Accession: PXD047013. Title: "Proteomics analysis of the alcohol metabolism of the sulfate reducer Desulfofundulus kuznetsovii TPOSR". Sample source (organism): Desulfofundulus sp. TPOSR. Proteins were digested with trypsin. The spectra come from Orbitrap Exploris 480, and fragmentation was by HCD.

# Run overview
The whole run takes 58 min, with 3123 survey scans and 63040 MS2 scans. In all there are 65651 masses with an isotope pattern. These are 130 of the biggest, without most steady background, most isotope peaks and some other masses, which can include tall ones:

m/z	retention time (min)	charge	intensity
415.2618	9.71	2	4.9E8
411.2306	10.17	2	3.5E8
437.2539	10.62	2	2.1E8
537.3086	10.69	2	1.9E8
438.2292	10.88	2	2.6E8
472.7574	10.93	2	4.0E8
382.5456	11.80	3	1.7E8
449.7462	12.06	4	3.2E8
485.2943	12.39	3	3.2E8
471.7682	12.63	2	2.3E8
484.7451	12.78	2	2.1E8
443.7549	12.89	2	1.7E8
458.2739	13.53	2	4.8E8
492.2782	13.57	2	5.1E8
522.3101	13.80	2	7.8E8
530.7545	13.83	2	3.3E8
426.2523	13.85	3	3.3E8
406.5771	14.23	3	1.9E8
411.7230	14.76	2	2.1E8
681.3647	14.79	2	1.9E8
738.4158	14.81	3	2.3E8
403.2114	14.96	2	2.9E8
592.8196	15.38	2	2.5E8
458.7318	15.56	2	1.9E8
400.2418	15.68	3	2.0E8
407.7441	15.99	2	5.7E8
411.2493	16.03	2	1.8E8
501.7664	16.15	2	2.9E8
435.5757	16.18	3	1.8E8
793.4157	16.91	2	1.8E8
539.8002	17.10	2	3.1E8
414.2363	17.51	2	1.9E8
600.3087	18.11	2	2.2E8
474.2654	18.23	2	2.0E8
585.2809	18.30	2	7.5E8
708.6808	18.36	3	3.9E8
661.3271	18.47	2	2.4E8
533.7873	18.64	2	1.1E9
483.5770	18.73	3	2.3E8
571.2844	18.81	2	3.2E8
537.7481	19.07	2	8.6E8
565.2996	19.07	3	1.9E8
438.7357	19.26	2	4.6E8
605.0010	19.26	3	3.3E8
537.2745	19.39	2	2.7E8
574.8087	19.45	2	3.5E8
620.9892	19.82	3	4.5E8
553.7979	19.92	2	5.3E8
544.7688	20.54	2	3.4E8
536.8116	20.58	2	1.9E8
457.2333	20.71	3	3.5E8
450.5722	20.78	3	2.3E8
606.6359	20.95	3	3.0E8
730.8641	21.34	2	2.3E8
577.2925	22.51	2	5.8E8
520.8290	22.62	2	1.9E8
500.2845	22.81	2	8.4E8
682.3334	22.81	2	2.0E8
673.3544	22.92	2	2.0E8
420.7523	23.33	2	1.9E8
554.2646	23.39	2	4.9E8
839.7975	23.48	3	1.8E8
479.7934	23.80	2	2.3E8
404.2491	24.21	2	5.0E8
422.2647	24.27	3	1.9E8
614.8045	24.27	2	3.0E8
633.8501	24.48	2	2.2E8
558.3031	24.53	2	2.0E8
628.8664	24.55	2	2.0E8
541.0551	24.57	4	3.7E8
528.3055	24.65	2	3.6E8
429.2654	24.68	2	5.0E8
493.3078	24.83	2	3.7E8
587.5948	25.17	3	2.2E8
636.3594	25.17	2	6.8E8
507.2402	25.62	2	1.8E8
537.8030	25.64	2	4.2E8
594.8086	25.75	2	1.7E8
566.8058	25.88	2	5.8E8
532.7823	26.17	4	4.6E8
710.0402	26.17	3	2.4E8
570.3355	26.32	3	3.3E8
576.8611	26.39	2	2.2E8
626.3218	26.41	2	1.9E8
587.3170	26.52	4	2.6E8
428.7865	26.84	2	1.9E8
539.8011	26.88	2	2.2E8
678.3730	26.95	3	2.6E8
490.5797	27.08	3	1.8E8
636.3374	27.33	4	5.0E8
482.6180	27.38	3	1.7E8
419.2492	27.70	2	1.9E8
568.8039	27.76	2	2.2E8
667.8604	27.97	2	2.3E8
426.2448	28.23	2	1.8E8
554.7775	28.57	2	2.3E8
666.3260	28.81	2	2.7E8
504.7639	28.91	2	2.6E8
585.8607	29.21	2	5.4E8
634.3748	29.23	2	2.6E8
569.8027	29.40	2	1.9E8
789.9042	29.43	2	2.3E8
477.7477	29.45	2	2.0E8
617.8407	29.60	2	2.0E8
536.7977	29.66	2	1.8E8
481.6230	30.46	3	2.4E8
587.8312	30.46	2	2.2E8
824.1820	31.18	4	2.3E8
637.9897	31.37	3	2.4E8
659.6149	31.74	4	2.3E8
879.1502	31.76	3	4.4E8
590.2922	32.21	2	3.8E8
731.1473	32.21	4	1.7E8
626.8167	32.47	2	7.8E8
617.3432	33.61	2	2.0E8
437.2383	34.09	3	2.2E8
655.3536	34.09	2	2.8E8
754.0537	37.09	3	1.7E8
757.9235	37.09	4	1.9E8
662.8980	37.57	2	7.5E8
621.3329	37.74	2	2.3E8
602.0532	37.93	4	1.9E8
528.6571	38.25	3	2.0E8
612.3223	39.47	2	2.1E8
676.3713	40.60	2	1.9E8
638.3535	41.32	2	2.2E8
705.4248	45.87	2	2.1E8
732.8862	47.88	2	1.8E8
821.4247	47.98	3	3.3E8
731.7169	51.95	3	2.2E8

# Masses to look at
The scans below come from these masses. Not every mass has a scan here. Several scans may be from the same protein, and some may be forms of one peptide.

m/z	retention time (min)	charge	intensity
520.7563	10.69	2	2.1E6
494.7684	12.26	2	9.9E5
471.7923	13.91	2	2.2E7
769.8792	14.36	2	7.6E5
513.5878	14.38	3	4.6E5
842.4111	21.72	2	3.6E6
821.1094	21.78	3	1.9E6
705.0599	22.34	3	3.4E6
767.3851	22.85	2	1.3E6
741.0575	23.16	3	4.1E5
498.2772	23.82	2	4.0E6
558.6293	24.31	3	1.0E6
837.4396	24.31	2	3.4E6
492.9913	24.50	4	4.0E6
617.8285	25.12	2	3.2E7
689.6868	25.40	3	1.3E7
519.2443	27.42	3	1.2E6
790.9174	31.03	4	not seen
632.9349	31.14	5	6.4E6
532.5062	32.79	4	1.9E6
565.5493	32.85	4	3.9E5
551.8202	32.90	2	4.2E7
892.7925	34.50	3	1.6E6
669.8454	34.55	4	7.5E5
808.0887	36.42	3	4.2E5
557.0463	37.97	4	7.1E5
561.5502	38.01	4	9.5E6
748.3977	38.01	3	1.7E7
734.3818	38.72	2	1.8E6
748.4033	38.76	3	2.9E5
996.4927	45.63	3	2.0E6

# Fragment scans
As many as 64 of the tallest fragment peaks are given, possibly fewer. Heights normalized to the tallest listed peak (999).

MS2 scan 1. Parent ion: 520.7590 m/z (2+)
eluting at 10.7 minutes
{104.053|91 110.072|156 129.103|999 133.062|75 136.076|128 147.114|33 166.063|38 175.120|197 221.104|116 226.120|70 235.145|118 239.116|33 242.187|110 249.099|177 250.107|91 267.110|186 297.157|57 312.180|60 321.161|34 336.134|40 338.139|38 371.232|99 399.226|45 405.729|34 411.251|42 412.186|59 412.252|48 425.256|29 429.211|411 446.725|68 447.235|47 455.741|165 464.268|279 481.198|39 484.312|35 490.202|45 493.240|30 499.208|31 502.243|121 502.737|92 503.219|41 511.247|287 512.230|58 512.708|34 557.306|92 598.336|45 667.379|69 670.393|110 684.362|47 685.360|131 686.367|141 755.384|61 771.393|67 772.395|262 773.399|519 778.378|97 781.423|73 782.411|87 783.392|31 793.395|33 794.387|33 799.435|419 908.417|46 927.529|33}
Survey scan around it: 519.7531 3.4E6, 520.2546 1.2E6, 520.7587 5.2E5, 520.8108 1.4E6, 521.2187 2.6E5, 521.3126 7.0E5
Identified fragments:
147.114: y1 +K
321.161: y2 +C(+71.04)
778.378: y6
129.103: y1-H2O
235.145: a2
136.076: Imm-Y
Possible sequences: {"YVDVDKC(+71.04)K": "30%", "something else": "70%"}
Source protein: Heterodisulfide reductase subunit A (SAMN02745219_00967, A0A1M6DM15, Desulfofundulus thermosubterraneus), if the peptide is right

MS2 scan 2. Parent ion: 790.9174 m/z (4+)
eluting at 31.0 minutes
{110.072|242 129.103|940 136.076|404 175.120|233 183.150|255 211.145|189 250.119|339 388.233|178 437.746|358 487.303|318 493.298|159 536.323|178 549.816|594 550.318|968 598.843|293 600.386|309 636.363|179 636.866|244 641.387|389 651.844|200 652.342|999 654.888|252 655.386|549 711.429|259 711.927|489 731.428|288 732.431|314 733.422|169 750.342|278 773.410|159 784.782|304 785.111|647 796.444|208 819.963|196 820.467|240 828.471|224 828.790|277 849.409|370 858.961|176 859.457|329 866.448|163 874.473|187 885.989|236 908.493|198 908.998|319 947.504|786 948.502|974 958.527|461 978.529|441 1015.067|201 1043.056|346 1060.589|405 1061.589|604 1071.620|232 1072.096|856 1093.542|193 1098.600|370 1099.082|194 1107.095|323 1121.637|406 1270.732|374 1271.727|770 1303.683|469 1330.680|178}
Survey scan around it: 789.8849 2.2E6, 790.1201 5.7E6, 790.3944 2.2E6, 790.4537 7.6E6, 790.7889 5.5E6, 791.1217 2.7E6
Identified fragments:
175.120: y1 +R
978.529: y17²⁺
1043.056: y18²⁺ +E
1107.095: y19²⁺ +Q
750.342: b7
849.409: b8 +V
641.387: y5-H2O
655.386: y11-H2O²⁺
110.072: Imm-H
Possible sequences: {"HVATPDEVVQEGDEVEVKVLNVDRAEKR": "60%", "something else": "40%"}
Source protein: 4-hydroxy-3-methylbut-2-enyl diphosphate reductase (ispH, A0A1M6HHQ0, Desulfofundulus thermosubterraneus), if the peptide is right
Likely also present: KVNIVVHGHNPLLSEMIVAAAR/3 at m/z 790.12, with y4 388.233, y5 487.303, y6 600.386, y7 731.428, y9 947.504, y10 1060.589

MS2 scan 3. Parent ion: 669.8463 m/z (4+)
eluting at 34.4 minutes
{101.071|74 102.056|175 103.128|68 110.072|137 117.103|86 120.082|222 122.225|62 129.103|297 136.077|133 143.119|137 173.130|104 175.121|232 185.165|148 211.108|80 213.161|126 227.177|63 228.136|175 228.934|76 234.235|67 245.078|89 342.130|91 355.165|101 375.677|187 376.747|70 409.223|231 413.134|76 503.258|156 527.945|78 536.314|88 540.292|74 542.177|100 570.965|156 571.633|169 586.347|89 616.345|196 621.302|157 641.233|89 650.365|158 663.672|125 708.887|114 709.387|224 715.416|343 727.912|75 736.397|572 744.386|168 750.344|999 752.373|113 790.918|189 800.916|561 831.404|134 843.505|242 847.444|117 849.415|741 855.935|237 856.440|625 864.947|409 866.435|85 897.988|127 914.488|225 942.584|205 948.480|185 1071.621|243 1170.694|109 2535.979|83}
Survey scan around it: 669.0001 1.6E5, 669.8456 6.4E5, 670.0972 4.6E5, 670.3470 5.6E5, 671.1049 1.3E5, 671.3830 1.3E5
Identified fragments:
175.121: y1 +R
503.258: y4 +NVD
616.345: y5 +L
715.416: y6 +V
843.505: y7 +K
942.584: y8 +V
1071.621: y9 +E
536.314: y9²⁺
1170.694: y10 +V
650.365: y11²⁺ +E
736.397: y13²⁺ +GD
800.916: y14²⁺ +E
864.947: y15²⁺ +Q
914.488: y16²⁺ +V
409.223: b4
621.302: b6 +PD
750.344: b7 +E
375.677: b7²⁺
849.415: b8 +V
948.480: b9 +V
855.935: y15-H2O²⁺
856.440: y15-NH3²⁺
831.404: b8-H2O
185.165: internal-VL-CO
213.161: internal-VL
228.136: internal-VQ
245.078: internal-DE
342.130: internal-PDE
101.071: Imm-Q
102.056: Imm-E
110.072: Imm-H
Possible sequences: {"HVATPDEVVQEGDEVEVKVLNVDR": "99%"}
Source protein: 4-hydroxy-3-methylbut-2-enyl diphosphate reductase (ispH, A0A1M6HHQ0, Desulfofundulus thermosubterraneus)

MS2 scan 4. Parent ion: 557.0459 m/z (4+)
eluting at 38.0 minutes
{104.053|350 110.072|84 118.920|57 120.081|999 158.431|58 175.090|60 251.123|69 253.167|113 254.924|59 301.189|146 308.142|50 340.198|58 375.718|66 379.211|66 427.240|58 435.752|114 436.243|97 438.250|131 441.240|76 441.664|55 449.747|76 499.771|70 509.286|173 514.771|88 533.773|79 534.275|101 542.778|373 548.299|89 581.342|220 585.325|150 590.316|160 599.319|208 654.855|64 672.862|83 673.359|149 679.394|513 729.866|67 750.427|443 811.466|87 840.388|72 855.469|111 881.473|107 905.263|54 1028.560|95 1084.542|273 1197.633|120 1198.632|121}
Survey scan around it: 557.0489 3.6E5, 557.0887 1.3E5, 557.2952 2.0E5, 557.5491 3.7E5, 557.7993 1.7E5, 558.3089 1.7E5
Identified fragments:
301.189: y3 +GPK
438.250: y4 +H
509.286: y5 +A
679.394: y7 +GL
340.198: y7²⁺
750.427: y8 +A
375.718: y8²⁺
881.473: y9 +M
441.240: y9²⁺
1028.560: y10 +F
514.771: y10²⁺
1198.632: y12 +GI
581.342: b5
811.466: b7 +FT(-18.01)
449.747: b8²⁺ +S
1084.542: b10 +EG
542.778: b10²⁺
1197.633: b11 +I
599.319: b11²⁺
672.862: b12²⁺ +F
253.167: b2-NH3
533.773: b10-H2O²⁺
590.316: b11-H2O²⁺
729.866: b13-NH3²⁺
379.211: internal-GLAH
104.053: Imm-M
110.072: Imm-H
120.081: Imm-F
534.275: b10-H2O²⁺ M+1
Possible sequences: {"LRPVDFT(-18.01)SEGIFMAGLAHGPK": "45%", "LRPVDFTS(-18.01)EGIFMAGLAHGPK": "30%", "LRPVDFTSE(-18.01)GIFMAGLAHGPK": "10%"}
Source protein: Heterodisulfide reductase subunit A (SAMN02745219_00967, A0A1M6DM15, Desulfofundulus thermosubterraneus)

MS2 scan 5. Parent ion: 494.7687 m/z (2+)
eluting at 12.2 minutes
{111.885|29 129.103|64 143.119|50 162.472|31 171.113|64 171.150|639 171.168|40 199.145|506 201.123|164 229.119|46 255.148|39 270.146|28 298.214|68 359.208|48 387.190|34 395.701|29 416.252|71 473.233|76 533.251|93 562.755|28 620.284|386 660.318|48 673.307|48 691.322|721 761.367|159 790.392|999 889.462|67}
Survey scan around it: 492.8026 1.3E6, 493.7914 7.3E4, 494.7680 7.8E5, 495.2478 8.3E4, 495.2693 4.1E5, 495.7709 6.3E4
Identified fragments:
359.208: y3 +SPR
533.251: y4 +C(+71.04)
620.284: y5 +S
691.322: y6 +A
790.392: y7 +V
395.701: y7²⁺
889.462: y8 +V
199.145: b2 +VV
298.214: b3 +V
255.148: y2-NH3
673.307: y6-H2O
387.190: y7-NH3²⁺
171.150: a2
143.119: internal-VA-CO
171.113: internal-VA
Possible sequences: {"VVVASC(+71.04)SPR": "99%"}
Source protein: Heterodisulfide reductase subunit A (SAMN02745219_00967, A0A1M6DM15, Desulfofundulus thermosubterraneus)

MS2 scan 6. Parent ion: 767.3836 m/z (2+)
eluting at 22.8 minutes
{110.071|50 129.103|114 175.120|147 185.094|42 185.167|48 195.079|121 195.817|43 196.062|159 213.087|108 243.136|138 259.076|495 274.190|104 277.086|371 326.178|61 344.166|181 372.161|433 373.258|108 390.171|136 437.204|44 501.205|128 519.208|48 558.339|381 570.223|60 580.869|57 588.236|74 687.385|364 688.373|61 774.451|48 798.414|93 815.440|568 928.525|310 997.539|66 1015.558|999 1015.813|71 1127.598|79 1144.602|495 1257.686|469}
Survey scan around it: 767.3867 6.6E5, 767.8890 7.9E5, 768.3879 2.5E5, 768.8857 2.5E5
Identified fragments:
175.120: y1 +R
274.190: y2 +V
373.258: y3 +V
558.339: y5 +GQ
687.385: y6 +E
815.440: y7 +Q
928.525: y8 +L
1015.558: y9 +S
1144.602: y10 +E
1257.686: y11 +L
277.086: b2 +EM(+15.99)
390.171: b3 +L
798.414: y7-NH3
997.539: y9-H2O
213.087: b2-CH4SO
259.076: b2-H2O
372.161: b3-H2O
501.205: b4-H2O
588.236: b5-H2O
243.136: internal-LE
Possible sequences: {"EM(+15.99)LESLQEGQVVR": "99%"}
Source protein: 4-hydroxy-3-methylbut-2-enyl diphosphate reductase (ispH, A0A1M6HHQ0, Desulfofundulus thermosubterraneus)

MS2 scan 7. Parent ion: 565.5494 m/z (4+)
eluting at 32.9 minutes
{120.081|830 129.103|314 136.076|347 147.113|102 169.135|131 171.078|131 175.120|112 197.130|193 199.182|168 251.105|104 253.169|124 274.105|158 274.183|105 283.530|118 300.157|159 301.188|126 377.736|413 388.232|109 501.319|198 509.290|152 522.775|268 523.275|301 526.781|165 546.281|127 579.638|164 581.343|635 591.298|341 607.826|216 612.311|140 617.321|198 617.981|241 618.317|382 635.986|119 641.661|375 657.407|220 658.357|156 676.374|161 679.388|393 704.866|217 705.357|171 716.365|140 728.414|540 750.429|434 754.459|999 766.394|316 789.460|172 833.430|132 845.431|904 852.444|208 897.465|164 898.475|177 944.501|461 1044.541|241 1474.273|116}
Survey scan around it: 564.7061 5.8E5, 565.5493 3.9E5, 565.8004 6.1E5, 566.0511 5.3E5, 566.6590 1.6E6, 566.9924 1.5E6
Identified fragments:
147.113: y1 +K
301.188: y3 +GP
509.290: y5 +AH
679.388: y7 +GL
750.429: y8 +A
897.465: y9 +M(+15.99)
1044.541: y10 +F
522.775: y10²⁺
607.826: y12²⁺ +GI
766.394: y15²⁺ +TSE
581.343: b5
728.414: b6 +F
523.275: b9²⁺ +TSE
129.103: y1-H2O
253.169: b2-NH3
175.120: b3-H2O²⁺
898.475: b8-H2O
274.105: internal-SEG
300.157: internal-EGI
120.081: Imm-F
Possible sequences: {"LRPVDFTSEGIFM(+15.99)AGLAHGPK": "99%"}
Source protein: Heterodisulfide reductase subunit A (SAMN02745219_00967, A0A1M6DM15, Desulfofundulus thermosubterraneus)

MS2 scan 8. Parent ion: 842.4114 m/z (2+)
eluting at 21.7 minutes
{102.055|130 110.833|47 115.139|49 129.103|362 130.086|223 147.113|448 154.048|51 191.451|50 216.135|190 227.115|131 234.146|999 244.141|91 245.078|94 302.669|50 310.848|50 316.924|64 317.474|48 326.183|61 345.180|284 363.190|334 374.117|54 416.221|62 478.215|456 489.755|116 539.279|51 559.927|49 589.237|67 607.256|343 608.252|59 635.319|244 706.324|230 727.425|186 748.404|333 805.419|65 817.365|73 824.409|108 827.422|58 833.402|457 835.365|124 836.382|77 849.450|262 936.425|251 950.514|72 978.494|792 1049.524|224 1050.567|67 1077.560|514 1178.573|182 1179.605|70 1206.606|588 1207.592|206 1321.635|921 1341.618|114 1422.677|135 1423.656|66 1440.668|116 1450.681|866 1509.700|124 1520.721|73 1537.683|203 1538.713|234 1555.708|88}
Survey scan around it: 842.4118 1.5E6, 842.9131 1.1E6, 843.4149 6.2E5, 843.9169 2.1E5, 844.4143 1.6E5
Identified fragments:
147.113: y1 +K
234.146: y2 +S
363.190: y3 +E
478.215: y4 +D
607.256: y5 +E
706.324: y6 +V
835.365: y7 +E
1440.668: y12
244.141: b2 +SR
849.450: b7
978.494: b8 +E
489.755: b8²⁺
1077.560: b9 +V
539.279: b9²⁺
1206.606: b10 +E
1321.635: b11 +D
1450.681: b12 +E
1537.683: b13 +S
129.103: y1-H2O
130.086: y1-NH3
216.135: y2-H2O
345.180: y3-H2O
589.237: y5-H2O
817.365: y7-H2O
1422.677: y12-H2O
1423.656: y12-NH3
227.115: b2-NH3
416.221: b7-H2O²⁺
833.402: prec-H2O²⁺
245.078: internal-ED
374.117: internal-EDE
102.055: Imm-E
Possible sequences: {"SRIYEISEVEDESK": "98%"}
Source protein: Heterodisulfide reductase subunit A (SAMN02745219_00967, A0A1M6DM15, Desulfofundulus thermosubterraneus)

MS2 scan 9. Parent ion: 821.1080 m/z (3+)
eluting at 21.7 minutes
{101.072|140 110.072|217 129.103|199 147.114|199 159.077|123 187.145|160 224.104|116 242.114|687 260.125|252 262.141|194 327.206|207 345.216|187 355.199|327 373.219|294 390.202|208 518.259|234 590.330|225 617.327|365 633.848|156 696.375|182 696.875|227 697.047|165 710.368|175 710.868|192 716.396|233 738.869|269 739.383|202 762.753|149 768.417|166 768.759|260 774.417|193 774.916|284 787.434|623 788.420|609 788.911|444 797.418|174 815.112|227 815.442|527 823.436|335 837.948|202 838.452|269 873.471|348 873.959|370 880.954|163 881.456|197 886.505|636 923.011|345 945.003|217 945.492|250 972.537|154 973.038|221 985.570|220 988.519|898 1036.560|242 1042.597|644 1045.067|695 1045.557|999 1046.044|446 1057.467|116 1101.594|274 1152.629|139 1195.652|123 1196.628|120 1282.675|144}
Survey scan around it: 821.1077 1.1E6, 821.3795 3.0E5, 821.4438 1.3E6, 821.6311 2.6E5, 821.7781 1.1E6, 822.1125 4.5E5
Identified fragments:
147.114: y1 +K
262.141: y2 +D
390.202: y3 +Q
518.259: y4 +Q
617.327: y5 +V
716.396: y6 +V
787.434: y7 +A
886.505: y8 +V
985.570: y9 +V
1042.597: y10 +G
590.330: y11²⁺ +H
633.848: y12²⁺ +S
823.436: y15²⁺ +HLE
880.954: y16²⁺ +D
945.003: y17²⁺ +K
988.519: y18²⁺ +S
1045.067: y19²⁺ +L
1101.594: y20²⁺ +I
768.417: y21³⁺ +T
159.077: b2 +AS
260.125: b3 +T
1195.652: b11
1282.675: b12 +S
710.368: b13²⁺ +H
738.869: b14²⁺ +G
788.420: b15²⁺ +V
837.948: b16²⁺ +V
873.471: b17²⁺ +A
923.011: b18²⁺ +V
972.537: b19²⁺ +V
1036.560: b20²⁺ +Q
129.103: y1-H2O
242.114: b3-H2O
355.199: b4-H2O
815.112: prec-H2O³⁺
815.442: prec-NH3³⁺
327.206: internal-VVQ
101.072: Imm-Q
110.072: Imm-H
710.868: b13²⁺ M+1
768.759: y21³⁺ M+1
838.452: b16²⁺ M+1
881.456: y16²⁺ M+1
973.038: b19²⁺ M+1
Possible sequences: {"ASTILSKDHLESHGVVAVVQQDK": "99%"}
Source protein: Heterodisulfide reductase subunit A (SAMN02745219_00967, A0A1M6DM15, Desulfofundulus thermosubterraneus)

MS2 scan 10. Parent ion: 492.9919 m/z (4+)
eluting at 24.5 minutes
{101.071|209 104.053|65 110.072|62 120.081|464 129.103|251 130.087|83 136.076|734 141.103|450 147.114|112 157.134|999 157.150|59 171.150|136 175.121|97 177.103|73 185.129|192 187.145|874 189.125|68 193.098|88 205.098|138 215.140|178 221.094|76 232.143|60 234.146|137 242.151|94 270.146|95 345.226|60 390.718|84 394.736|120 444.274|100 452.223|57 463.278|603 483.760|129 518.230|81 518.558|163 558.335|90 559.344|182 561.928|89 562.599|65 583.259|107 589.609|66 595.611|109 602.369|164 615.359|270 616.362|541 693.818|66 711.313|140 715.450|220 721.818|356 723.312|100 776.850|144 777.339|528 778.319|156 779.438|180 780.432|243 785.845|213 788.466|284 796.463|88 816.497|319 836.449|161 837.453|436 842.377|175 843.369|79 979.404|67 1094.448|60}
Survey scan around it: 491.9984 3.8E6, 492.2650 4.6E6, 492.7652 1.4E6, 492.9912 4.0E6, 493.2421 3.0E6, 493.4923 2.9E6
Identified fragments:
147.114: y1 +K
234.146: y2 +S
452.223: y4 +SM
583.259: y5 +M
711.313: y6 +Q
979.404: y8 +HM
1094.448: y9 +D
721.818: y12²⁺ +GYK
785.845: y13²⁺ +Q
842.377: y14²⁺ +L
561.928: y14³⁺
595.611: y15³⁺ +T
185.129: b2 +AI
129.103: y1-H2O
130.087: y1-NH3
776.850: y13-H2O²⁺
777.339: y13-NH3²⁺
157.134: a2
101.071: Imm-Q
104.053: Imm-M
110.072: Imm-H
136.076: Imm-Y
Possible sequences: {"AITLQGYKDHMQMSMSK": "99%"}
Source protein: Heterodisulfide reductase subunit A (SAMN02745219_00967, A0A1M6DM15, Desulfofundulus thermosubterraneus)

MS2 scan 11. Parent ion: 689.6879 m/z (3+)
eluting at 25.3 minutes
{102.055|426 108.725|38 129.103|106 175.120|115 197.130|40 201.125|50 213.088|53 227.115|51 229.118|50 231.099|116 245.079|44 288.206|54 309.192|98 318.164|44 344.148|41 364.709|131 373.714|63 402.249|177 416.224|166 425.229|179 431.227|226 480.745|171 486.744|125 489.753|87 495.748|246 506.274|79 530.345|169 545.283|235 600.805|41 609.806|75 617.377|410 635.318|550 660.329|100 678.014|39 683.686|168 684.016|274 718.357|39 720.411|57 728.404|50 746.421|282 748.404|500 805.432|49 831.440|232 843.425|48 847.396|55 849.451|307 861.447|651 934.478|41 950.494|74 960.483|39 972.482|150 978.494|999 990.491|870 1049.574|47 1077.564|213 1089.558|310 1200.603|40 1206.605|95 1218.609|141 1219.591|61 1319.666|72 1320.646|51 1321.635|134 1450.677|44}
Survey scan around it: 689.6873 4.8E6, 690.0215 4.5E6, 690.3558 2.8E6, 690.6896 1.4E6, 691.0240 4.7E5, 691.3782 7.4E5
Compared with scan 8, this peptide measures about 383.23 Da heavier. Recurring here: that scan's b7, b8, b8²⁺, b9, b10, b11 and b12. Moved by the same mass: that scan's y1 to 530.345 (y4 here), y2 to 617.377 (y5 here), y3 to 746.421 (y6 here), y4 to 861.447 (y7 here), y5 to 990.491 (y8 here).
Identified fragments:
175.120: y1 +R
288.206: y2 +L
402.249: y3 +N
530.345: y4 +K
617.377: y5 +S
309.192: y5²⁺
746.421: y6 +E
373.714: y6²⁺
861.447: y7 +D
431.227: y7²⁺
990.491: y8 +E
495.748: y8²⁺
1089.558: y9 +V
545.283: y9²⁺
1218.609: y10 +E
609.806: y10²⁺
849.451: b7
425.229: b7²⁺
978.494: b8 +E
489.753: b8²⁺
1077.564: b9 +V
1206.605: b10 +E
1321.635: b11 +D
1450.677: b12 +E
728.404: y6-H2O
364.709: y6-H2O²⁺
972.482: y8-H2O
486.744: y8-H2O²⁺
1200.603: y10-H2O
600.805: y10-H2O²⁺
227.115: b2-NH3
831.440: b7-H2O
416.224: b7-H2O²⁺
960.483: b8-H2O
480.745: b8-H2O²⁺
950.494: a8
1049.574: a9
683.686: prec-H2O³⁺
684.016: prec-NH3³⁺
201.125: internal-IS
229.118: internal-EV
245.079: internal-ED
344.148: internal-VED
102.055: Imm-E
Possible sequences: {"SRIYEISEVEDESKNLR": "95%"}
Source protein: Heterodisulfide reductase subunit A (SAMN02745219_00967, A0A1M6DM15, Desulfofundulus thermosubterraneus)

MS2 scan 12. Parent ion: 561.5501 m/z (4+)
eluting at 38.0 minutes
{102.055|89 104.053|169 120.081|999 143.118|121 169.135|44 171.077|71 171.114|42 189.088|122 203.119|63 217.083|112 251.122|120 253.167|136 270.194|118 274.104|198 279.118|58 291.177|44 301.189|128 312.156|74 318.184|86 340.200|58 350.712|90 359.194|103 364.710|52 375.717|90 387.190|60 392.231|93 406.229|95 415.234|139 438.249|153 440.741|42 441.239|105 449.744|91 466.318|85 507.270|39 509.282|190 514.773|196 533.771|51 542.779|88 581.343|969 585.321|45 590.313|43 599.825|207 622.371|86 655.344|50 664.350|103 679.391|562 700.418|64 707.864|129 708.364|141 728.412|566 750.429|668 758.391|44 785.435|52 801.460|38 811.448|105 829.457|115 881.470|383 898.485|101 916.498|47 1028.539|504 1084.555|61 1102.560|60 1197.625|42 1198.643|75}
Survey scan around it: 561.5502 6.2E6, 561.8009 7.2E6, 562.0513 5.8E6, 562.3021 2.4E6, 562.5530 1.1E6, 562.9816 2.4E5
Against scan 7, this peptide measures about 16.00 Da lighter. The peaks in common include that scan's b5, b6, y3, y5, y7 and y8. Shifted by that mass, divided by the ion's charge: that scan's y9 to 881.470, y10 to 1028.539, y10²⁺ to 514.773, y12²⁺ to 599.825, y15²⁺ to 758.391.
Identified fragments:
301.189: y3 +GPK
438.249: y4 +H
509.282: y5 +A
622.371: y6 +L
679.391: y7 +G
340.200: y7²⁺
750.429: y8 +A
375.717: y8²⁺
881.470: y9 +M
441.239: y9²⁺
1028.539: y10 +F
514.773: y10²⁺
1198.643: y12 +GI
599.825: y12²⁺
664.350: y13²⁺ +E
707.864: y14²⁺ +S
758.391: y15²⁺ +T
270.194: b2 +LR
466.318: b4 +PV
581.343: b5 +D
291.177: b5²⁺
728.412: b6 +F
364.710: b6²⁺
829.457: b7 +T
415.234: b7²⁺
916.498: b8 +S
1102.560: b10 +EG
655.344: y13-H2O²⁺
253.167: b2-NH3
811.448: b7-H2O
406.229: b7-H2O²⁺
898.485: b8-H2O
449.744: b8-H2O²⁺
1084.555: b10-H2O
542.779: b10-H2O²⁺
1197.625: b11-H2O
700.418: a6
801.460: a7
143.118: internal-GI-CO
171.077: internal-TS-H2O
171.114: internal-GI
189.088: internal-TS
217.083: internal-SE
251.122: internal-FM-CO
274.104: internal-SEG
279.118: internal-FM
312.156: internal-PVD
318.184: internal-GIF
387.190: internal-SEGI
102.055: Imm-E
104.053: Imm-M
120.081: Imm-F
708.364: y14²⁺ M+1
Possible sequences: {"LRPVDFTSEGIFMAGLAHGPK": "99%"}
Source protein: Heterodisulfide reductase subunit A (SAMN02745219_00967, A0A1M6DM15, Desulfofundulus thermosubterraneus)

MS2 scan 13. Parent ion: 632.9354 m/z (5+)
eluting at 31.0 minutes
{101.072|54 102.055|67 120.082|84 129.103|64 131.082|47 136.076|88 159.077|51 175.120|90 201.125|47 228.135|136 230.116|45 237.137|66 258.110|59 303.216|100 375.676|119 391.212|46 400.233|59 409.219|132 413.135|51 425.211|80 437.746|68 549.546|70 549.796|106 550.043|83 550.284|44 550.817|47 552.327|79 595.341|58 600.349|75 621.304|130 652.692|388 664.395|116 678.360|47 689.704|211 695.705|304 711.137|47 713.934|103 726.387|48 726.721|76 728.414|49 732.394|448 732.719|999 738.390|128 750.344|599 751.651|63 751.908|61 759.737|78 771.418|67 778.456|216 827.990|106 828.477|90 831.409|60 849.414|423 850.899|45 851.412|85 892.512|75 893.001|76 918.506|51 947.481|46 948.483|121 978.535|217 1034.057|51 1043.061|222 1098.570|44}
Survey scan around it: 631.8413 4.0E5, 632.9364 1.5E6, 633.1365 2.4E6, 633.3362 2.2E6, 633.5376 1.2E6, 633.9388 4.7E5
Against scan 3, the neutral mass is about 484.28 Da heavier. Recurring here: scan 3's b4, b6, b7, b7²⁺, b8, b9 and y1. Shifted by that mass, divided by the ion's charge: scan 3's y9²⁺ to 778.456 (y13²⁺ here), y11²⁺ to 892.512 (y15²⁺ here), y13²⁺ to 978.535 (y17²⁺ here), y14²⁺ to 1043.061 (y18²⁺ here).
Identified fragments:
175.120: y1 +R
303.216: y2 +K
550.817: y9²⁺
600.349: y10²⁺ +V
664.395: y11²⁺ +K
713.934: y12²⁺ +V
778.456: y13²⁺ +E
827.990: y14²⁺ +V
552.327: y14³⁺
892.512: y15²⁺ +E
595.341: y15³⁺
978.535: y17²⁺ +GD
652.692: y17³⁺
1043.061: y18²⁺ +E
695.705: y18³⁺
738.390: y19³⁺ +Q
771.418: y20³⁺ +V
237.137: b2 +HV
409.219: b4 +AT
621.304: b6 +PD
750.344: b7 +E
375.676: b7²⁺
849.414: b8 +V
425.211: b8²⁺
948.483: b9 +V
1034.057: y18-H2O²⁺
1098.570: y19-NH3²⁺
391.212: b4-H2O
831.409: b8-H2O
228.135: internal-VQ
230.116: internal-QE-CO
258.110: internal-QE
101.072: Imm-Q
102.055: Imm-E
Possible sequences: {"HVATPDEVVQEGDEVEVKVLNVDRAEKR": "99%"}
Source protein: 4-hydroxy-3-methylbut-2-enyl diphosphate reductase (ispH, A0A1M6HHQ0, Desulfofundulus thermosubterraneus)

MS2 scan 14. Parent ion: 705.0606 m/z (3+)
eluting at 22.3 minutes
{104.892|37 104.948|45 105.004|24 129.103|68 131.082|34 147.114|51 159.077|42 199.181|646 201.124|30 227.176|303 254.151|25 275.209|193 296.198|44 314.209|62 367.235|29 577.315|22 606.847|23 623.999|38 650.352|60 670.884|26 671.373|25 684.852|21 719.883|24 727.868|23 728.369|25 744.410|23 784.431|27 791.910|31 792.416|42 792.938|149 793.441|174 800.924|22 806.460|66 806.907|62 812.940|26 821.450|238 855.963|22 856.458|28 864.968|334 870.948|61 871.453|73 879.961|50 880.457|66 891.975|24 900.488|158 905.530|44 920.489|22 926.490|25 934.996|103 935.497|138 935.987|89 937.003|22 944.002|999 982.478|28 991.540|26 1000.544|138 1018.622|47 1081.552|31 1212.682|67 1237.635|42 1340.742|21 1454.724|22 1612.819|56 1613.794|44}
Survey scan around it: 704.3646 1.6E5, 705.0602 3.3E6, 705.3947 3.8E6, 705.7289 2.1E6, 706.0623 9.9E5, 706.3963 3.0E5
Identified fragments:
147.114: y1 +K
275.209: y2 +K
650.352: y5 +PYD
806.460: y6 +R
905.530: y7 +V
1018.622: y8 +L
1212.682: y10 +GH
606.847: y10²⁺
1340.742: y11 +Q
670.884: y11²⁺
744.410: y12²⁺ +F
792.938: y13²⁺ +P
821.450: y14²⁺ +G
864.968: y15²⁺ +S
900.488: y16²⁺ +A
944.002: y17²⁺ +S
1000.544: y18²⁺ +L
227.176: b2 +IL
314.209: b3 +S
129.103: y1-H2O
784.431: y13-NH3²⁺
812.940: y14-NH3²⁺
855.963: y15-H2O²⁺
856.458: y15-NH3²⁺
891.975: y16-NH3²⁺
934.996: y17-H2O²⁺
935.497: y17-NH3²⁺
991.540: y18-H2O²⁺
296.198: b3-H2O
367.235: b4-H2O
199.181: a2
131.082: internal-SA-CO
159.077: internal-SA
201.124: internal-LS
793.441: y13²⁺ M+1
Possible sequences: {"ILSASGPFQGHLVRPYDKK": "99%"}
Source protein: Heterodisulfide reductase subunit A (SAMN02745219_00967, A0A1M6DM15, Desulfofundulus thermosubterraneus)

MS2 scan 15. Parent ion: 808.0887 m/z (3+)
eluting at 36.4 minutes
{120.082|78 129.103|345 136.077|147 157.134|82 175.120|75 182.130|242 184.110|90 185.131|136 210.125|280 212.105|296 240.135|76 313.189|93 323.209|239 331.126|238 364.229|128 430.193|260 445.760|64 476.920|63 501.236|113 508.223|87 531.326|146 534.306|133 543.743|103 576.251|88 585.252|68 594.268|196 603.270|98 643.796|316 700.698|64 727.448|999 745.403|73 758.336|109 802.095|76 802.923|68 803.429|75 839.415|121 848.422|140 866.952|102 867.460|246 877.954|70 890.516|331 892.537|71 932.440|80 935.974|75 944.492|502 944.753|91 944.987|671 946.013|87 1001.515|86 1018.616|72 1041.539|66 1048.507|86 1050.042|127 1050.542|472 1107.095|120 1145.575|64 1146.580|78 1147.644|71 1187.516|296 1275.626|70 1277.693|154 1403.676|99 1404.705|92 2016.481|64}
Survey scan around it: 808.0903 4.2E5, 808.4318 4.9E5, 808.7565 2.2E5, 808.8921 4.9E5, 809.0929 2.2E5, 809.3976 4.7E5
Identified fragments:
175.120: y1 +R
531.326: y5
727.448: y7 +PV
364.229: y7²⁺
890.516: y8 +Y
445.760: y8²⁺
1018.616: y9 +K
1147.644: y10 +E
745.403: y13²⁺ +NVE
802.923: y14²⁺ +D
944.492: y16²⁺ +PW
1001.515: y17²⁺ +N
1050.042: y18²⁺ +P
1146.580: b10
1275.626: b11 +E
848.422: b14²⁺ +EKY
935.974: y16-NH3²⁺
1041.539: y18-NH3²⁺
839.415: b14-H2O²⁺
802.095: prec-H2O³⁺
136.077: Imm-Y
803.429: y14²⁺ M+1
944.987: y16²⁺ M+1
Possible sequences: {"(-17.03)-QVLPNPWDNVEEKYPVGSIVR": "99%"}
Source protein: 4-hydroxy-3-methylbut-2-enyl diphosphate reductase (ispH, A0A1M6HHQ0, Desulfofundulus thermosubterraneus)

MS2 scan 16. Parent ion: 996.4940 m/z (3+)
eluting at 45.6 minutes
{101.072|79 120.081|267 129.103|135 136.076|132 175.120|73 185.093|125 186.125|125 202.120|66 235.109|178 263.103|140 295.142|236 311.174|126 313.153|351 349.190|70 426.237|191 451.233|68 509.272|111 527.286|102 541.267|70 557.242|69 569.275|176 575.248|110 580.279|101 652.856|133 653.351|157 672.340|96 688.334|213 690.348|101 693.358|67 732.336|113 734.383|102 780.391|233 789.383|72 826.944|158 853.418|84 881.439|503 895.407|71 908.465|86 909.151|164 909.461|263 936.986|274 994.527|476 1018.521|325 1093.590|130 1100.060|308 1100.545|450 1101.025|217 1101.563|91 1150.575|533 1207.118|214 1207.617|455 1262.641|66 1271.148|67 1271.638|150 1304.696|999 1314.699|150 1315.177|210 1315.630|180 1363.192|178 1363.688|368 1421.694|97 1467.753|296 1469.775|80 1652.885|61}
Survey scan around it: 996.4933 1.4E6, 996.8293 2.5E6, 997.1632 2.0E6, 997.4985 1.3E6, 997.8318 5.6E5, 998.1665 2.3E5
Identified fragments:
175.120: y1 +R
451.233: y3 +FE
580.279: y4 +E
693.358: y5 +L
780.391: y6 +S
881.439: y7 +T
994.527: y8 +L
1093.590: y9 +V
1207.617: y10 +N
1304.696: y11 +P
652.856: y11²⁺
1467.753: y12 +Y
734.383: y12²⁺
1652.885: y14 +GK
826.944: y14²⁺
908.465: y15²⁺ +Y
936.986: y16²⁺ +G
1018.521: y17²⁺ +Y
1100.060: y18²⁺ +Y
1150.575: y19²⁺ +T
1207.118: y20²⁺ +L
1271.148: y21²⁺ +Q
1363.192: y23²⁺ +PS
263.103: b2 +FD
575.248: b5 +PSQ
688.334: b6 +L
789.383: b7 +T
1262.641: y21-NH3²⁺
557.242: b5-H2O
235.109: a2
185.093: internal-PS
186.125: internal-GK
295.142: internal-PSQ-H2O
311.174: internal-PNV
313.153: internal-PSQ
349.190: internal-YGK
426.237: internal-PSQL
527.286: internal-PSQLT
541.267: internal-LTYY
690.348: internal-PSQLTY
101.072: Imm-Q
120.081: Imm-F
136.076: Imm-Y
1363.688: y23²⁺ M+1
Possible sequences: {"FDPSQLTYYGYGKYPNVLTSLEFER": "99%"}
Source protein: Heterodisulfide reductase subunit A (SAMN02745219_00967, A0A1M6DM15, Desulfofundulus thermosubterraneus)

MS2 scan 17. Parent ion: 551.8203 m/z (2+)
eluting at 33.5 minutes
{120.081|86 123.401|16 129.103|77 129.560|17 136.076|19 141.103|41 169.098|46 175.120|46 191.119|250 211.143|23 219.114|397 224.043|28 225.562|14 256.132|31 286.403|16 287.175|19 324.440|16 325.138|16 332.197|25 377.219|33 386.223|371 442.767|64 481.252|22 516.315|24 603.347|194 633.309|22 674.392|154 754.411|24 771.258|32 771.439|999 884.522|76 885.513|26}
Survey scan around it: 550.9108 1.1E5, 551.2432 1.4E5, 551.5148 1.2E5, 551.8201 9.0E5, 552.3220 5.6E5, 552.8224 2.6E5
Identified fragments:
175.120: y1 +R
516.315: y4 +LVE
603.347: y5 +S
674.392: y6 +A
771.439: y7 +P
386.223: y7²⁺
884.522: y8 +L
442.767: y8²⁺
219.114: b2 +AF
332.197: b3 +L
754.411: y7-NH3
377.219: y7-H2O²⁺
191.119: a2
141.103: internal-PA-CO
169.098: internal-PA
256.132: internal-PAS
120.081: Imm-F
Possible sequences: {"AFLPASLVER": "99%"}
Source protein: 4-hydroxy-3-methylbut-2-enyl diphosphate reductase (ispH, A0A1M6HHQ0, Desulfofundulus thermosubterraneus)

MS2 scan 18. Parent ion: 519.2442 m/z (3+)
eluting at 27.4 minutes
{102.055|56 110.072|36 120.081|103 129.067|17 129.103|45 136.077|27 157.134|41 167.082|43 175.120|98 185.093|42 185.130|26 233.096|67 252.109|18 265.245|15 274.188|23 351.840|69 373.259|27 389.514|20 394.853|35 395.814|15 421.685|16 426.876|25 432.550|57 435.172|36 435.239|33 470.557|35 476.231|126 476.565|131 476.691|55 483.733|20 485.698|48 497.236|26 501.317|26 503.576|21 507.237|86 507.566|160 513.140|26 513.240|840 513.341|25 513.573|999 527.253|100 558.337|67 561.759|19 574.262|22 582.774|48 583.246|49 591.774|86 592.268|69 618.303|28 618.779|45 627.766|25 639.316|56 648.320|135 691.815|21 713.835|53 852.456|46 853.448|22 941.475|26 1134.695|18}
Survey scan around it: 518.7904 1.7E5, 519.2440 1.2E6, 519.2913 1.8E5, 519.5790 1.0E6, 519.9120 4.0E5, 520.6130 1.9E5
Compared with scan 6, the neutral mass is about 21.96 Da heavier. The peaks in common include that scan's y1, y2, y3 and y5.
Identified fragments:
175.120: y1 +R
274.188: y2 +V
373.259: y3 +V
501.317: y4 +Q
558.337: y5 +G
483.733: y8²⁺ +LQE(+37.95)
527.253: y9²⁺ +S
591.774: y10²⁺ +E
394.853: y10³⁺
648.320: y11²⁺ +L
432.550: y11³⁺
713.835: y12²⁺ +M
476.231: y12³⁺
582.774: y10-H2O²⁺
639.316: y11-H2O²⁺
102.055: a1
233.096: a2
513.240: prec-H2O³⁺
513.573: prec-NH3³⁺
476.565: y12³⁺ M+1
Possible sequences: {"EMLESLQEGQVVR with a calcium ion in place of two protons (+37.947 Da) (unlocalised)": "90%"}
Source protein: 4-hydroxy-3-methylbut-2-enyl diphosphate reductase (ispH, A0A1M6HHQ0, Desulfofundulus thermosubterraneus)

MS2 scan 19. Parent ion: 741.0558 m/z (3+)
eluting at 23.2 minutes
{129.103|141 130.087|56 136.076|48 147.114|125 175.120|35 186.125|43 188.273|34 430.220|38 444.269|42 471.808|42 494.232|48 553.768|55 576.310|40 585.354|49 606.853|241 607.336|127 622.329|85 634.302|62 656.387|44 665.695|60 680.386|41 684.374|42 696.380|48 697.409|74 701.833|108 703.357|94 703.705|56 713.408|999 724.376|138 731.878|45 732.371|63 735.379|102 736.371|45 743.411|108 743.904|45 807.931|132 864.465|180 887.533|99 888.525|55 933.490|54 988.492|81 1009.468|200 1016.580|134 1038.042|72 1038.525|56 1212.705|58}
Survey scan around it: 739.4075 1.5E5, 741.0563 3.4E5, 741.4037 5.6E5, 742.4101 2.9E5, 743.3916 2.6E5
Identified fragments:
147.114: y1 +K
887.533: y8
444.269: y8²⁺
1016.580: y9 +E
1212.705: y11 +PV
606.853: y11²⁺
743.411: y14²⁺ +SGE
807.931: y15²⁺ +E
864.465: y16²⁺ +L
494.232: b4
736.371: b6 +LE
1009.468: b9 +SGE
553.768: b10²⁺ +P
988.492: b18²⁺
1038.042: b19²⁺ +V
129.103: y1-H2O
130.087: y1-NH3
735.379: prec-NH3³⁺
Possible sequences: {"LNEHLESGEPVEGTVREVVK": "90%"}
Source protein: 4-hydroxy-3-methylbut-2-enyl diphosphate reductase (ispH, A0A1M6HHQ0, Desulfofundulus thermosubterraneus)

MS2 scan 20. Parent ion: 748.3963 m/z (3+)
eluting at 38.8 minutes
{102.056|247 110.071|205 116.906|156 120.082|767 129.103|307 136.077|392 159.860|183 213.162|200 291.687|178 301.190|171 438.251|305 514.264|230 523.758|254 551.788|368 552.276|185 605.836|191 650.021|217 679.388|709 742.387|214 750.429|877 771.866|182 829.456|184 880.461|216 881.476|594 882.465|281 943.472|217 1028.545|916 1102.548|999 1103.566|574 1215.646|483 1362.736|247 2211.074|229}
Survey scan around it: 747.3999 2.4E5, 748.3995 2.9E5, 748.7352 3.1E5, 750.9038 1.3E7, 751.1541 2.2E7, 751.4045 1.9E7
Same neutral mass as scan 12, at another charge. Shared peaks include that scan's b7, b10, y3, y4, y7, y8, y9 and y10.
Identified fragments:
301.190: y3 +GPK
438.251: y4 +H
679.388: y7 +GLA
750.429: y8 +A
881.476: y9 +M
1028.545: y10 +F
829.456: b7
1102.548: b10 +SEG
551.788: b10²⁺
1215.646: b11 +I
1362.736: b12 +F
129.103: y1-H2O
514.264: b9-H2O²⁺
742.387: prec-H2O³⁺
102.056: Imm-E
110.071: Imm-H
120.082: Imm-F
Possible sequences: {"LRPVDFTSEGIFMAGLAHGPK": "90%"}
Source protein: Heterodisulfide reductase subunit A (SAMN02745219_00967, A0A1M6DM15, Desulfofundulus thermosubterraneus)

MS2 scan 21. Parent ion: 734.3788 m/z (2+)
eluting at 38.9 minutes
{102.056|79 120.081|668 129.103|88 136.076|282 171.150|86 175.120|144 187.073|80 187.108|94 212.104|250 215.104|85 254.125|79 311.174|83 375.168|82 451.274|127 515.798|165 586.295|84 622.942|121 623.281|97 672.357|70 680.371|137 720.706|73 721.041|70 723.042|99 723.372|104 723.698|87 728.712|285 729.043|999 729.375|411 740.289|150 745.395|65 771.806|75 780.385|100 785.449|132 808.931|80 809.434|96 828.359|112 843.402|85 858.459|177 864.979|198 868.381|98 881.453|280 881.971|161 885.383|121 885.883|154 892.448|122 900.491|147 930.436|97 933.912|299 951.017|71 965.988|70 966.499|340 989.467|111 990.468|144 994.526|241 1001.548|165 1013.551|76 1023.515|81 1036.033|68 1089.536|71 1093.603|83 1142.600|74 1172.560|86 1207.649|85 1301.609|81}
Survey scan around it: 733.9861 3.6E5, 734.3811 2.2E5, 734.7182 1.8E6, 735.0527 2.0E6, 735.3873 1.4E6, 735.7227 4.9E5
Against scan 16, the neutral mass is about 1519.72 Da lighter. The peaks in common include that scan's y1, y6, y7, y8 and y9.
Identified fragments:
175.120: y1 +R
780.385: y6
881.453: y7 +T
994.526: y8 +L
1093.603: y9 +V
1207.649: y10 +N
375.168: b3 +YPN
311.174: internal-PNV
102.056: Imm-E
120.081: Imm-F
136.076: Imm-Y
Possible sequences: {"YPNVLTSLEFER": "99%"}
Source protein: Heterodisulfide reductase subunit A (SAMN02745219_00967, A0A1M6DM15, Desulfofundulus thermosubterraneus)
Likely also present: NRSEVQESLEEVLNRFPR/3 at m/z 734.72, with b5 586.295, b7 843.402, b8 930.436, b10 1172.560, b11 1301.609

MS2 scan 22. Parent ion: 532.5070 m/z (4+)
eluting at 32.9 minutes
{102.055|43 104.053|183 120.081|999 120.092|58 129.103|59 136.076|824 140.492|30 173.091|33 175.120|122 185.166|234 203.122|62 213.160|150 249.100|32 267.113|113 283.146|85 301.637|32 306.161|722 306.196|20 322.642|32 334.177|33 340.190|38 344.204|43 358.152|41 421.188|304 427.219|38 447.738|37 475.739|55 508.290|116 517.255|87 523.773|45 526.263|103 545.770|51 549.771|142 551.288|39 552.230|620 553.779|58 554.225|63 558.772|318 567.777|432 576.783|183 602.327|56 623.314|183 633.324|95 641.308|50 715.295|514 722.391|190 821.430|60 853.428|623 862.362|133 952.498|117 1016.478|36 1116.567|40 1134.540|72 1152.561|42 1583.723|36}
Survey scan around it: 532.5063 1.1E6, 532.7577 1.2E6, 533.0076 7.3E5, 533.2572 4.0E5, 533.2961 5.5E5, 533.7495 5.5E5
Identified fragments:
175.120: y1 +R
306.161: y2 +M
421.188: y3 +D
552.230: y4 +M
715.295: y5 +Y
358.152: y5²⁺
862.362: y6 +F
267.113: b2 +EH
821.430: b7
475.739: b8²⁺ +E
526.263: b9²⁺ +T
1152.561: b10 +T
576.783: b10²⁺
633.324: b11²⁺ +I
249.100: b2-H2O
517.255: b9-H2O²⁺
1134.540: b10-H2O
567.777: b10-H2O²⁺
102.055: a1
340.190: internal-EPL
104.053: Imm-M
120.081: Imm-F
136.076: Imm-Y
Possible sequences: {"EHSKEPLETTIFYMDMR": "99%"}
Source protein: Heterodisulfide reductase subunit A (SAMN02745219_00967, A0A1M6DM15, Desulfofundulus thermosubterraneus)

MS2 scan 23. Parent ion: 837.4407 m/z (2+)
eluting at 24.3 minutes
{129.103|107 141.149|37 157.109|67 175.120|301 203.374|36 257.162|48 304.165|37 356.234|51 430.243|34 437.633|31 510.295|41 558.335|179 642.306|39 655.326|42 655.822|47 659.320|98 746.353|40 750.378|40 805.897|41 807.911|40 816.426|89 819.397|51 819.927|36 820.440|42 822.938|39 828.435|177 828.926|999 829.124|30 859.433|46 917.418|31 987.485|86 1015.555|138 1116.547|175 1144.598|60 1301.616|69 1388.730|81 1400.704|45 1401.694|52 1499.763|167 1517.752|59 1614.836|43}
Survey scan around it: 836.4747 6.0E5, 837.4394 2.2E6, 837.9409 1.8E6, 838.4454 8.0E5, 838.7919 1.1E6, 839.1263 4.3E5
Against scan 6, this peptide measures about 140.11 Da heavier. Recurring here: that scan's y1, y5, y9 and y10.
Identified fragments:
175.120: y1 +R
558.335: y5
1015.555: y9
1144.598: y10 +E
1388.730: y12 +ML
1517.752: y13 +E
659.320: b5
746.353: b6 +S
859.433: b7 +L
987.485: b8 +Q
1116.547: b9 +E
1301.616: b11 +GQ
1400.704: b12 +V
1499.763: b13 +V
750.378: b13²⁺
157.109: y1-H2O
257.162: y2-NH3
356.234: y3-NH3
642.306: b11-H2O²⁺
828.435: prec-H2O²⁺
828.926: prec-NH3²⁺
Possible sequences: {"REMLESLQEGQVVR": "99%"}
Source protein: 4-hydroxy-3-methylbut-2-enyl diphosphate reductase (ispH, A0A1M6HHQ0, Desulfofundulus thermosubterraneus)

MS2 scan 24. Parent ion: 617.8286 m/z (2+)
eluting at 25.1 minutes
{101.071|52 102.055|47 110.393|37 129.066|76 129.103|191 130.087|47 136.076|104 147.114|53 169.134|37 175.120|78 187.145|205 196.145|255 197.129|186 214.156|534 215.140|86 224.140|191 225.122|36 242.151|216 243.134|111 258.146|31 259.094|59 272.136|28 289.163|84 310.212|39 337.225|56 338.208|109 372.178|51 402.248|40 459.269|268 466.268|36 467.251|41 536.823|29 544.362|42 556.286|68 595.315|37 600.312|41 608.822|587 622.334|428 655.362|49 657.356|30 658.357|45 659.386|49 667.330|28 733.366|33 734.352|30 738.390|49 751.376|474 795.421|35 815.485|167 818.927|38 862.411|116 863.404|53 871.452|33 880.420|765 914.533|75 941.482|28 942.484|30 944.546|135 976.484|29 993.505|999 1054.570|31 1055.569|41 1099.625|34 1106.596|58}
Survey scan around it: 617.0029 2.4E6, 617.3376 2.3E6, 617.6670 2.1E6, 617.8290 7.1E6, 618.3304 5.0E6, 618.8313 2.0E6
Identified fragments:
175.120: y1 +R
289.163: y2 +N
402.248: y3 +L
459.269: y4 +G
622.334: y5 +Y
751.376: y6 +E
880.420: y7 +E
993.505: y8 +I
1106.596: y9 +I
242.151: b2 +QI
272.136: y2-NH3
733.366: y6-H2O
734.352: y6-NH3
862.411: y7-H2O
976.484: y8-NH3
224.140: b2-H2O
225.122: b2-NH3
337.225: b3-H2O
338.208: b3-NH3
466.268: b4-H2O
467.251: b4-NH3
595.315: b5-H2O
101.071: a1
214.156: a2
608.822: prec-H2O²⁺
215.140: internal-IE-CO
243.134: internal-IE
259.094: internal-EE
372.178: internal-IEE
102.055: Imm-E
136.076: Imm-Y
Possible sequences: {"QIIEEYGLNR": "99%"}
Source protein: Heterodisulfide reductase subunit A (SAMN02745219_00967, A0A1M6DM15, Desulfofundulus thermosubterraneus)
Likely also present: GRNVEVTNALKEYVEK/3 at m/z 617.00, with y1 147.114, b5 556.286, y5 667.330, b9 941.482, b10 1054.570

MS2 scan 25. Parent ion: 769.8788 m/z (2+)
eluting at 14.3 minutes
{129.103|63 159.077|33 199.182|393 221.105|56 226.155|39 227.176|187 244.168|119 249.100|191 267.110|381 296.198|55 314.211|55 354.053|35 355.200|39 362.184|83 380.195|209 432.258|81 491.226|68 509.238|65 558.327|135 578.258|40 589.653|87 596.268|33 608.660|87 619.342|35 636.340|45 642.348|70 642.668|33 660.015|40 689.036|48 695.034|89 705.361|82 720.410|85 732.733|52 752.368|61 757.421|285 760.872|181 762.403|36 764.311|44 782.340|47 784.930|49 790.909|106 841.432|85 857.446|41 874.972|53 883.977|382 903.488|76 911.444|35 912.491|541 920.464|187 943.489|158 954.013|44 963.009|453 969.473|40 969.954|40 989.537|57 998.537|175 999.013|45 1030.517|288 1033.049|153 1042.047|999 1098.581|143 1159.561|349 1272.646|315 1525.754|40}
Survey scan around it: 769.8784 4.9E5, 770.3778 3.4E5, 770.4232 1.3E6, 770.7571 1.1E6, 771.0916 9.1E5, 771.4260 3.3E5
Identified fragments:
432.258: y4
757.421: y7 +PVE
943.489: y9 +GE
1030.517: y10 +S
1159.561: y11 +E
1272.646: y12 +L
705.361: y13²⁺ +H
267.110: b2 +EH
380.195: b3 +L
509.238: b4 +E
596.268: b5 +S
782.340: b7 +GE
249.100: b2-H2O
362.184: b3-H2O
491.226: b4-H2O
578.258: b5-H2O
760.872: prec-H2O²⁺
Possible sequences: {"EHLESGEPVEGTVR": "99%"}
Source protein: 4-hydroxy-3-methylbut-2-enyl diphosphate reductase (ispH, A0A1M6HHQ0, Desulfofundulus thermosubterraneus)

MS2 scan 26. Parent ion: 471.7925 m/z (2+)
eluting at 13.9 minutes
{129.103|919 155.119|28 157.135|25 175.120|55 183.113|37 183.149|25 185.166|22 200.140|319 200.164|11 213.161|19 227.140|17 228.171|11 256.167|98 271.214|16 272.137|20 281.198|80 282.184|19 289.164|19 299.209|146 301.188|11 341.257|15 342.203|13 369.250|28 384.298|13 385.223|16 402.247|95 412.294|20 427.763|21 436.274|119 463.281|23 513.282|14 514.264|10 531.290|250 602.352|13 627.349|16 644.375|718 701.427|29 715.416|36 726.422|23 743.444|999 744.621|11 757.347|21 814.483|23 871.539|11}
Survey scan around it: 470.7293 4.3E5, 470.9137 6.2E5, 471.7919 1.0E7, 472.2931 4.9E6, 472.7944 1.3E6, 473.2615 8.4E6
Identified fragments:
175.120: y1 +R
289.164: y2 +N
402.247: y3 +L
531.290: y4 +E
644.375: y5 +I
743.444: y6 +V
871.539: y7 +K
436.274: y7²⁺
200.140: b2 +AK
299.209: b3 +V
412.294: b4 +I
272.137: y2-NH3
385.223: y3-NH3
513.282: y4-H2O
514.264: y4-NH3
627.349: y5-NH3
726.422: y6-NH3
427.763: y7-NH3²⁺
183.113: b2-NH3
281.198: b3-H2O
282.184: b3-NH3
271.214: a3
384.298: a4
463.281: prec-NH3²⁺
185.166: internal-VI-CO
213.161: internal-VI
228.171: internal-KV
341.257: internal-KVI
342.203: internal-VIE
Possible sequences: {"AKVIELNR": "99%"}
Source protein: 4-hydroxy-3-methylbut-2-enyl diphosphate reductase (ispH, A0A1M6HHQ0, Desulfofundulus thermosubterraneus)

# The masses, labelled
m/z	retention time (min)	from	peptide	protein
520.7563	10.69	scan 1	YVDVDKC(+71.04)K (only a guess)	Heterodisulfide reductase subunit A (A0A1M6DM15), if the peptide is right
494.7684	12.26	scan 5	VVVASC(+71.04)SPR	Heterodisulfide reductase subunit A (A0A1M6DM15)
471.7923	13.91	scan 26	AKVIELNR	ispH
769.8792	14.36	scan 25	EHLESGEPVEGTVR	ispH
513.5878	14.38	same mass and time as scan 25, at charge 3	EHLESGEPVEGTVR	ispH
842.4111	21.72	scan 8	SRIYEISEVEDESK	Heterodisulfide reductase subunit A (A0A1M6DM15)
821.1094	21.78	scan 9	ASTILSKDHLESHGVVAVVQQDK	Heterodisulfide reductase subunit A (A0A1M6DM15)
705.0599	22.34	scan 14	ILSASGPFQGHLVRPYDKK	Heterodisulfide reductase subunit A (A0A1M6DM15)
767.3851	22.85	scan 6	EM(+15.99)LESLQEGQVVR	ispH
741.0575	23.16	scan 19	LNEHLESGEPVEGTVREVVK	ispH
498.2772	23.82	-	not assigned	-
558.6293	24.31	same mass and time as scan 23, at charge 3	REMLESLQEGQVVR	ispH
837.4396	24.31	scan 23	REMLESLQEGQVVR	ispH
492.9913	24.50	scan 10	AITLQGYKDHMQMSMSK	Heterodisulfide reductase subunit A (A0A1M6DM15)
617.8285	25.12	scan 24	QIIEEYGLNR	Heterodisulfide reductase subunit A (A0A1M6DM15)
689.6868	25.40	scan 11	SRIYEISEVEDESKNLR	Heterodisulfide reductase subunit A (A0A1M6DM15)
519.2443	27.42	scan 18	EMLESLQEGQVVR and a calcium ion in place of two protons (+37.947 Da), position not fixed by the fragments	ispH
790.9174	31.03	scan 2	HVATPDEVVQEGDEVEVKVLNVDRAEKR (uncertain)	ispH, if the peptide is right
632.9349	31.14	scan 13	HVATPDEVVQEGDEVEVKVLNVDRAEKR	ispH
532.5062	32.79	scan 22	EHSKEPLETTIFYMDMR	Heterodisulfide reductase subunit A (A0A1M6DM15)
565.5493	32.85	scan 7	LRPVDFTSEGIFM(+15.99)AGLAHGPK	Heterodisulfide reductase subunit A (A0A1M6DM15)
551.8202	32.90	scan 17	AFLPASLVER	ispH
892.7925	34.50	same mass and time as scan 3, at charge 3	HVATPDEVVQEGDEVEVKVLNVDR	ispH
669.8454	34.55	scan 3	HVATPDEVVQEGDEVEVKVLNVDR	ispH
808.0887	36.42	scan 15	(-17.03)-QVLPNPWDNVEEKYPVGSIVR	ispH
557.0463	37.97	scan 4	LRPVDFT(-18.01)SEGIFMAGLAHGPK (site uncertain)	Heterodisulfide reductase subunit A (A0A1M6DM15)
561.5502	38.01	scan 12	LRPVDFTSEGIFMAGLAHGPK	Heterodisulfide reductase subunit A (A0A1M6DM15)
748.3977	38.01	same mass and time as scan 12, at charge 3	LRPVDFTSEGIFMAGLAHGPK	Heterodisulfide reductase subunit A (A0A1M6DM15)
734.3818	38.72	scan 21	YPNVLTSLEFER	Heterodisulfide reductase subunit A (A0A1M6DM15)
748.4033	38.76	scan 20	LRPVDFTSEGIFMAGLAHGPK	Heterodisulfide reductase subunit A (A0A1M6DM15)
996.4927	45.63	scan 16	FDPSQLTYYGYGKYPNVLTSLEFER	Heterodisulfide reductase subunit A (A0A1M6DM15)

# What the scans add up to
- Scans 3, 6, 13, 15, 17, 18, 19, 23, 25 and 26: 9 peptides of 4-hydroxy-3-methylbut-2-enyl diphosphate reductase (ispH, A0A1M6HHQ0, Desulfofundulus thermosubterraneus). These scans cover residues 425-444, 455-464, 480-487, 509-522, 587-607 and 639-666 of its 709 residues. Scan 2 may belong here too.
- Scans 4, 5, 7, 8, 9, 10, 11, 12, 14, 16, 20, 21, 22 and 24: 11 peptides of Heterodisulfide reductase subunit A (SAMN02745219_00967, A0A1M6DM15, Desulfofundulus thermosubterraneus). These scans cover residues 186-229, 269-285, 309-325, 493-511, 867-887, 903-925 and 969-985 of its 991 residues. Scan 1 may belong here too.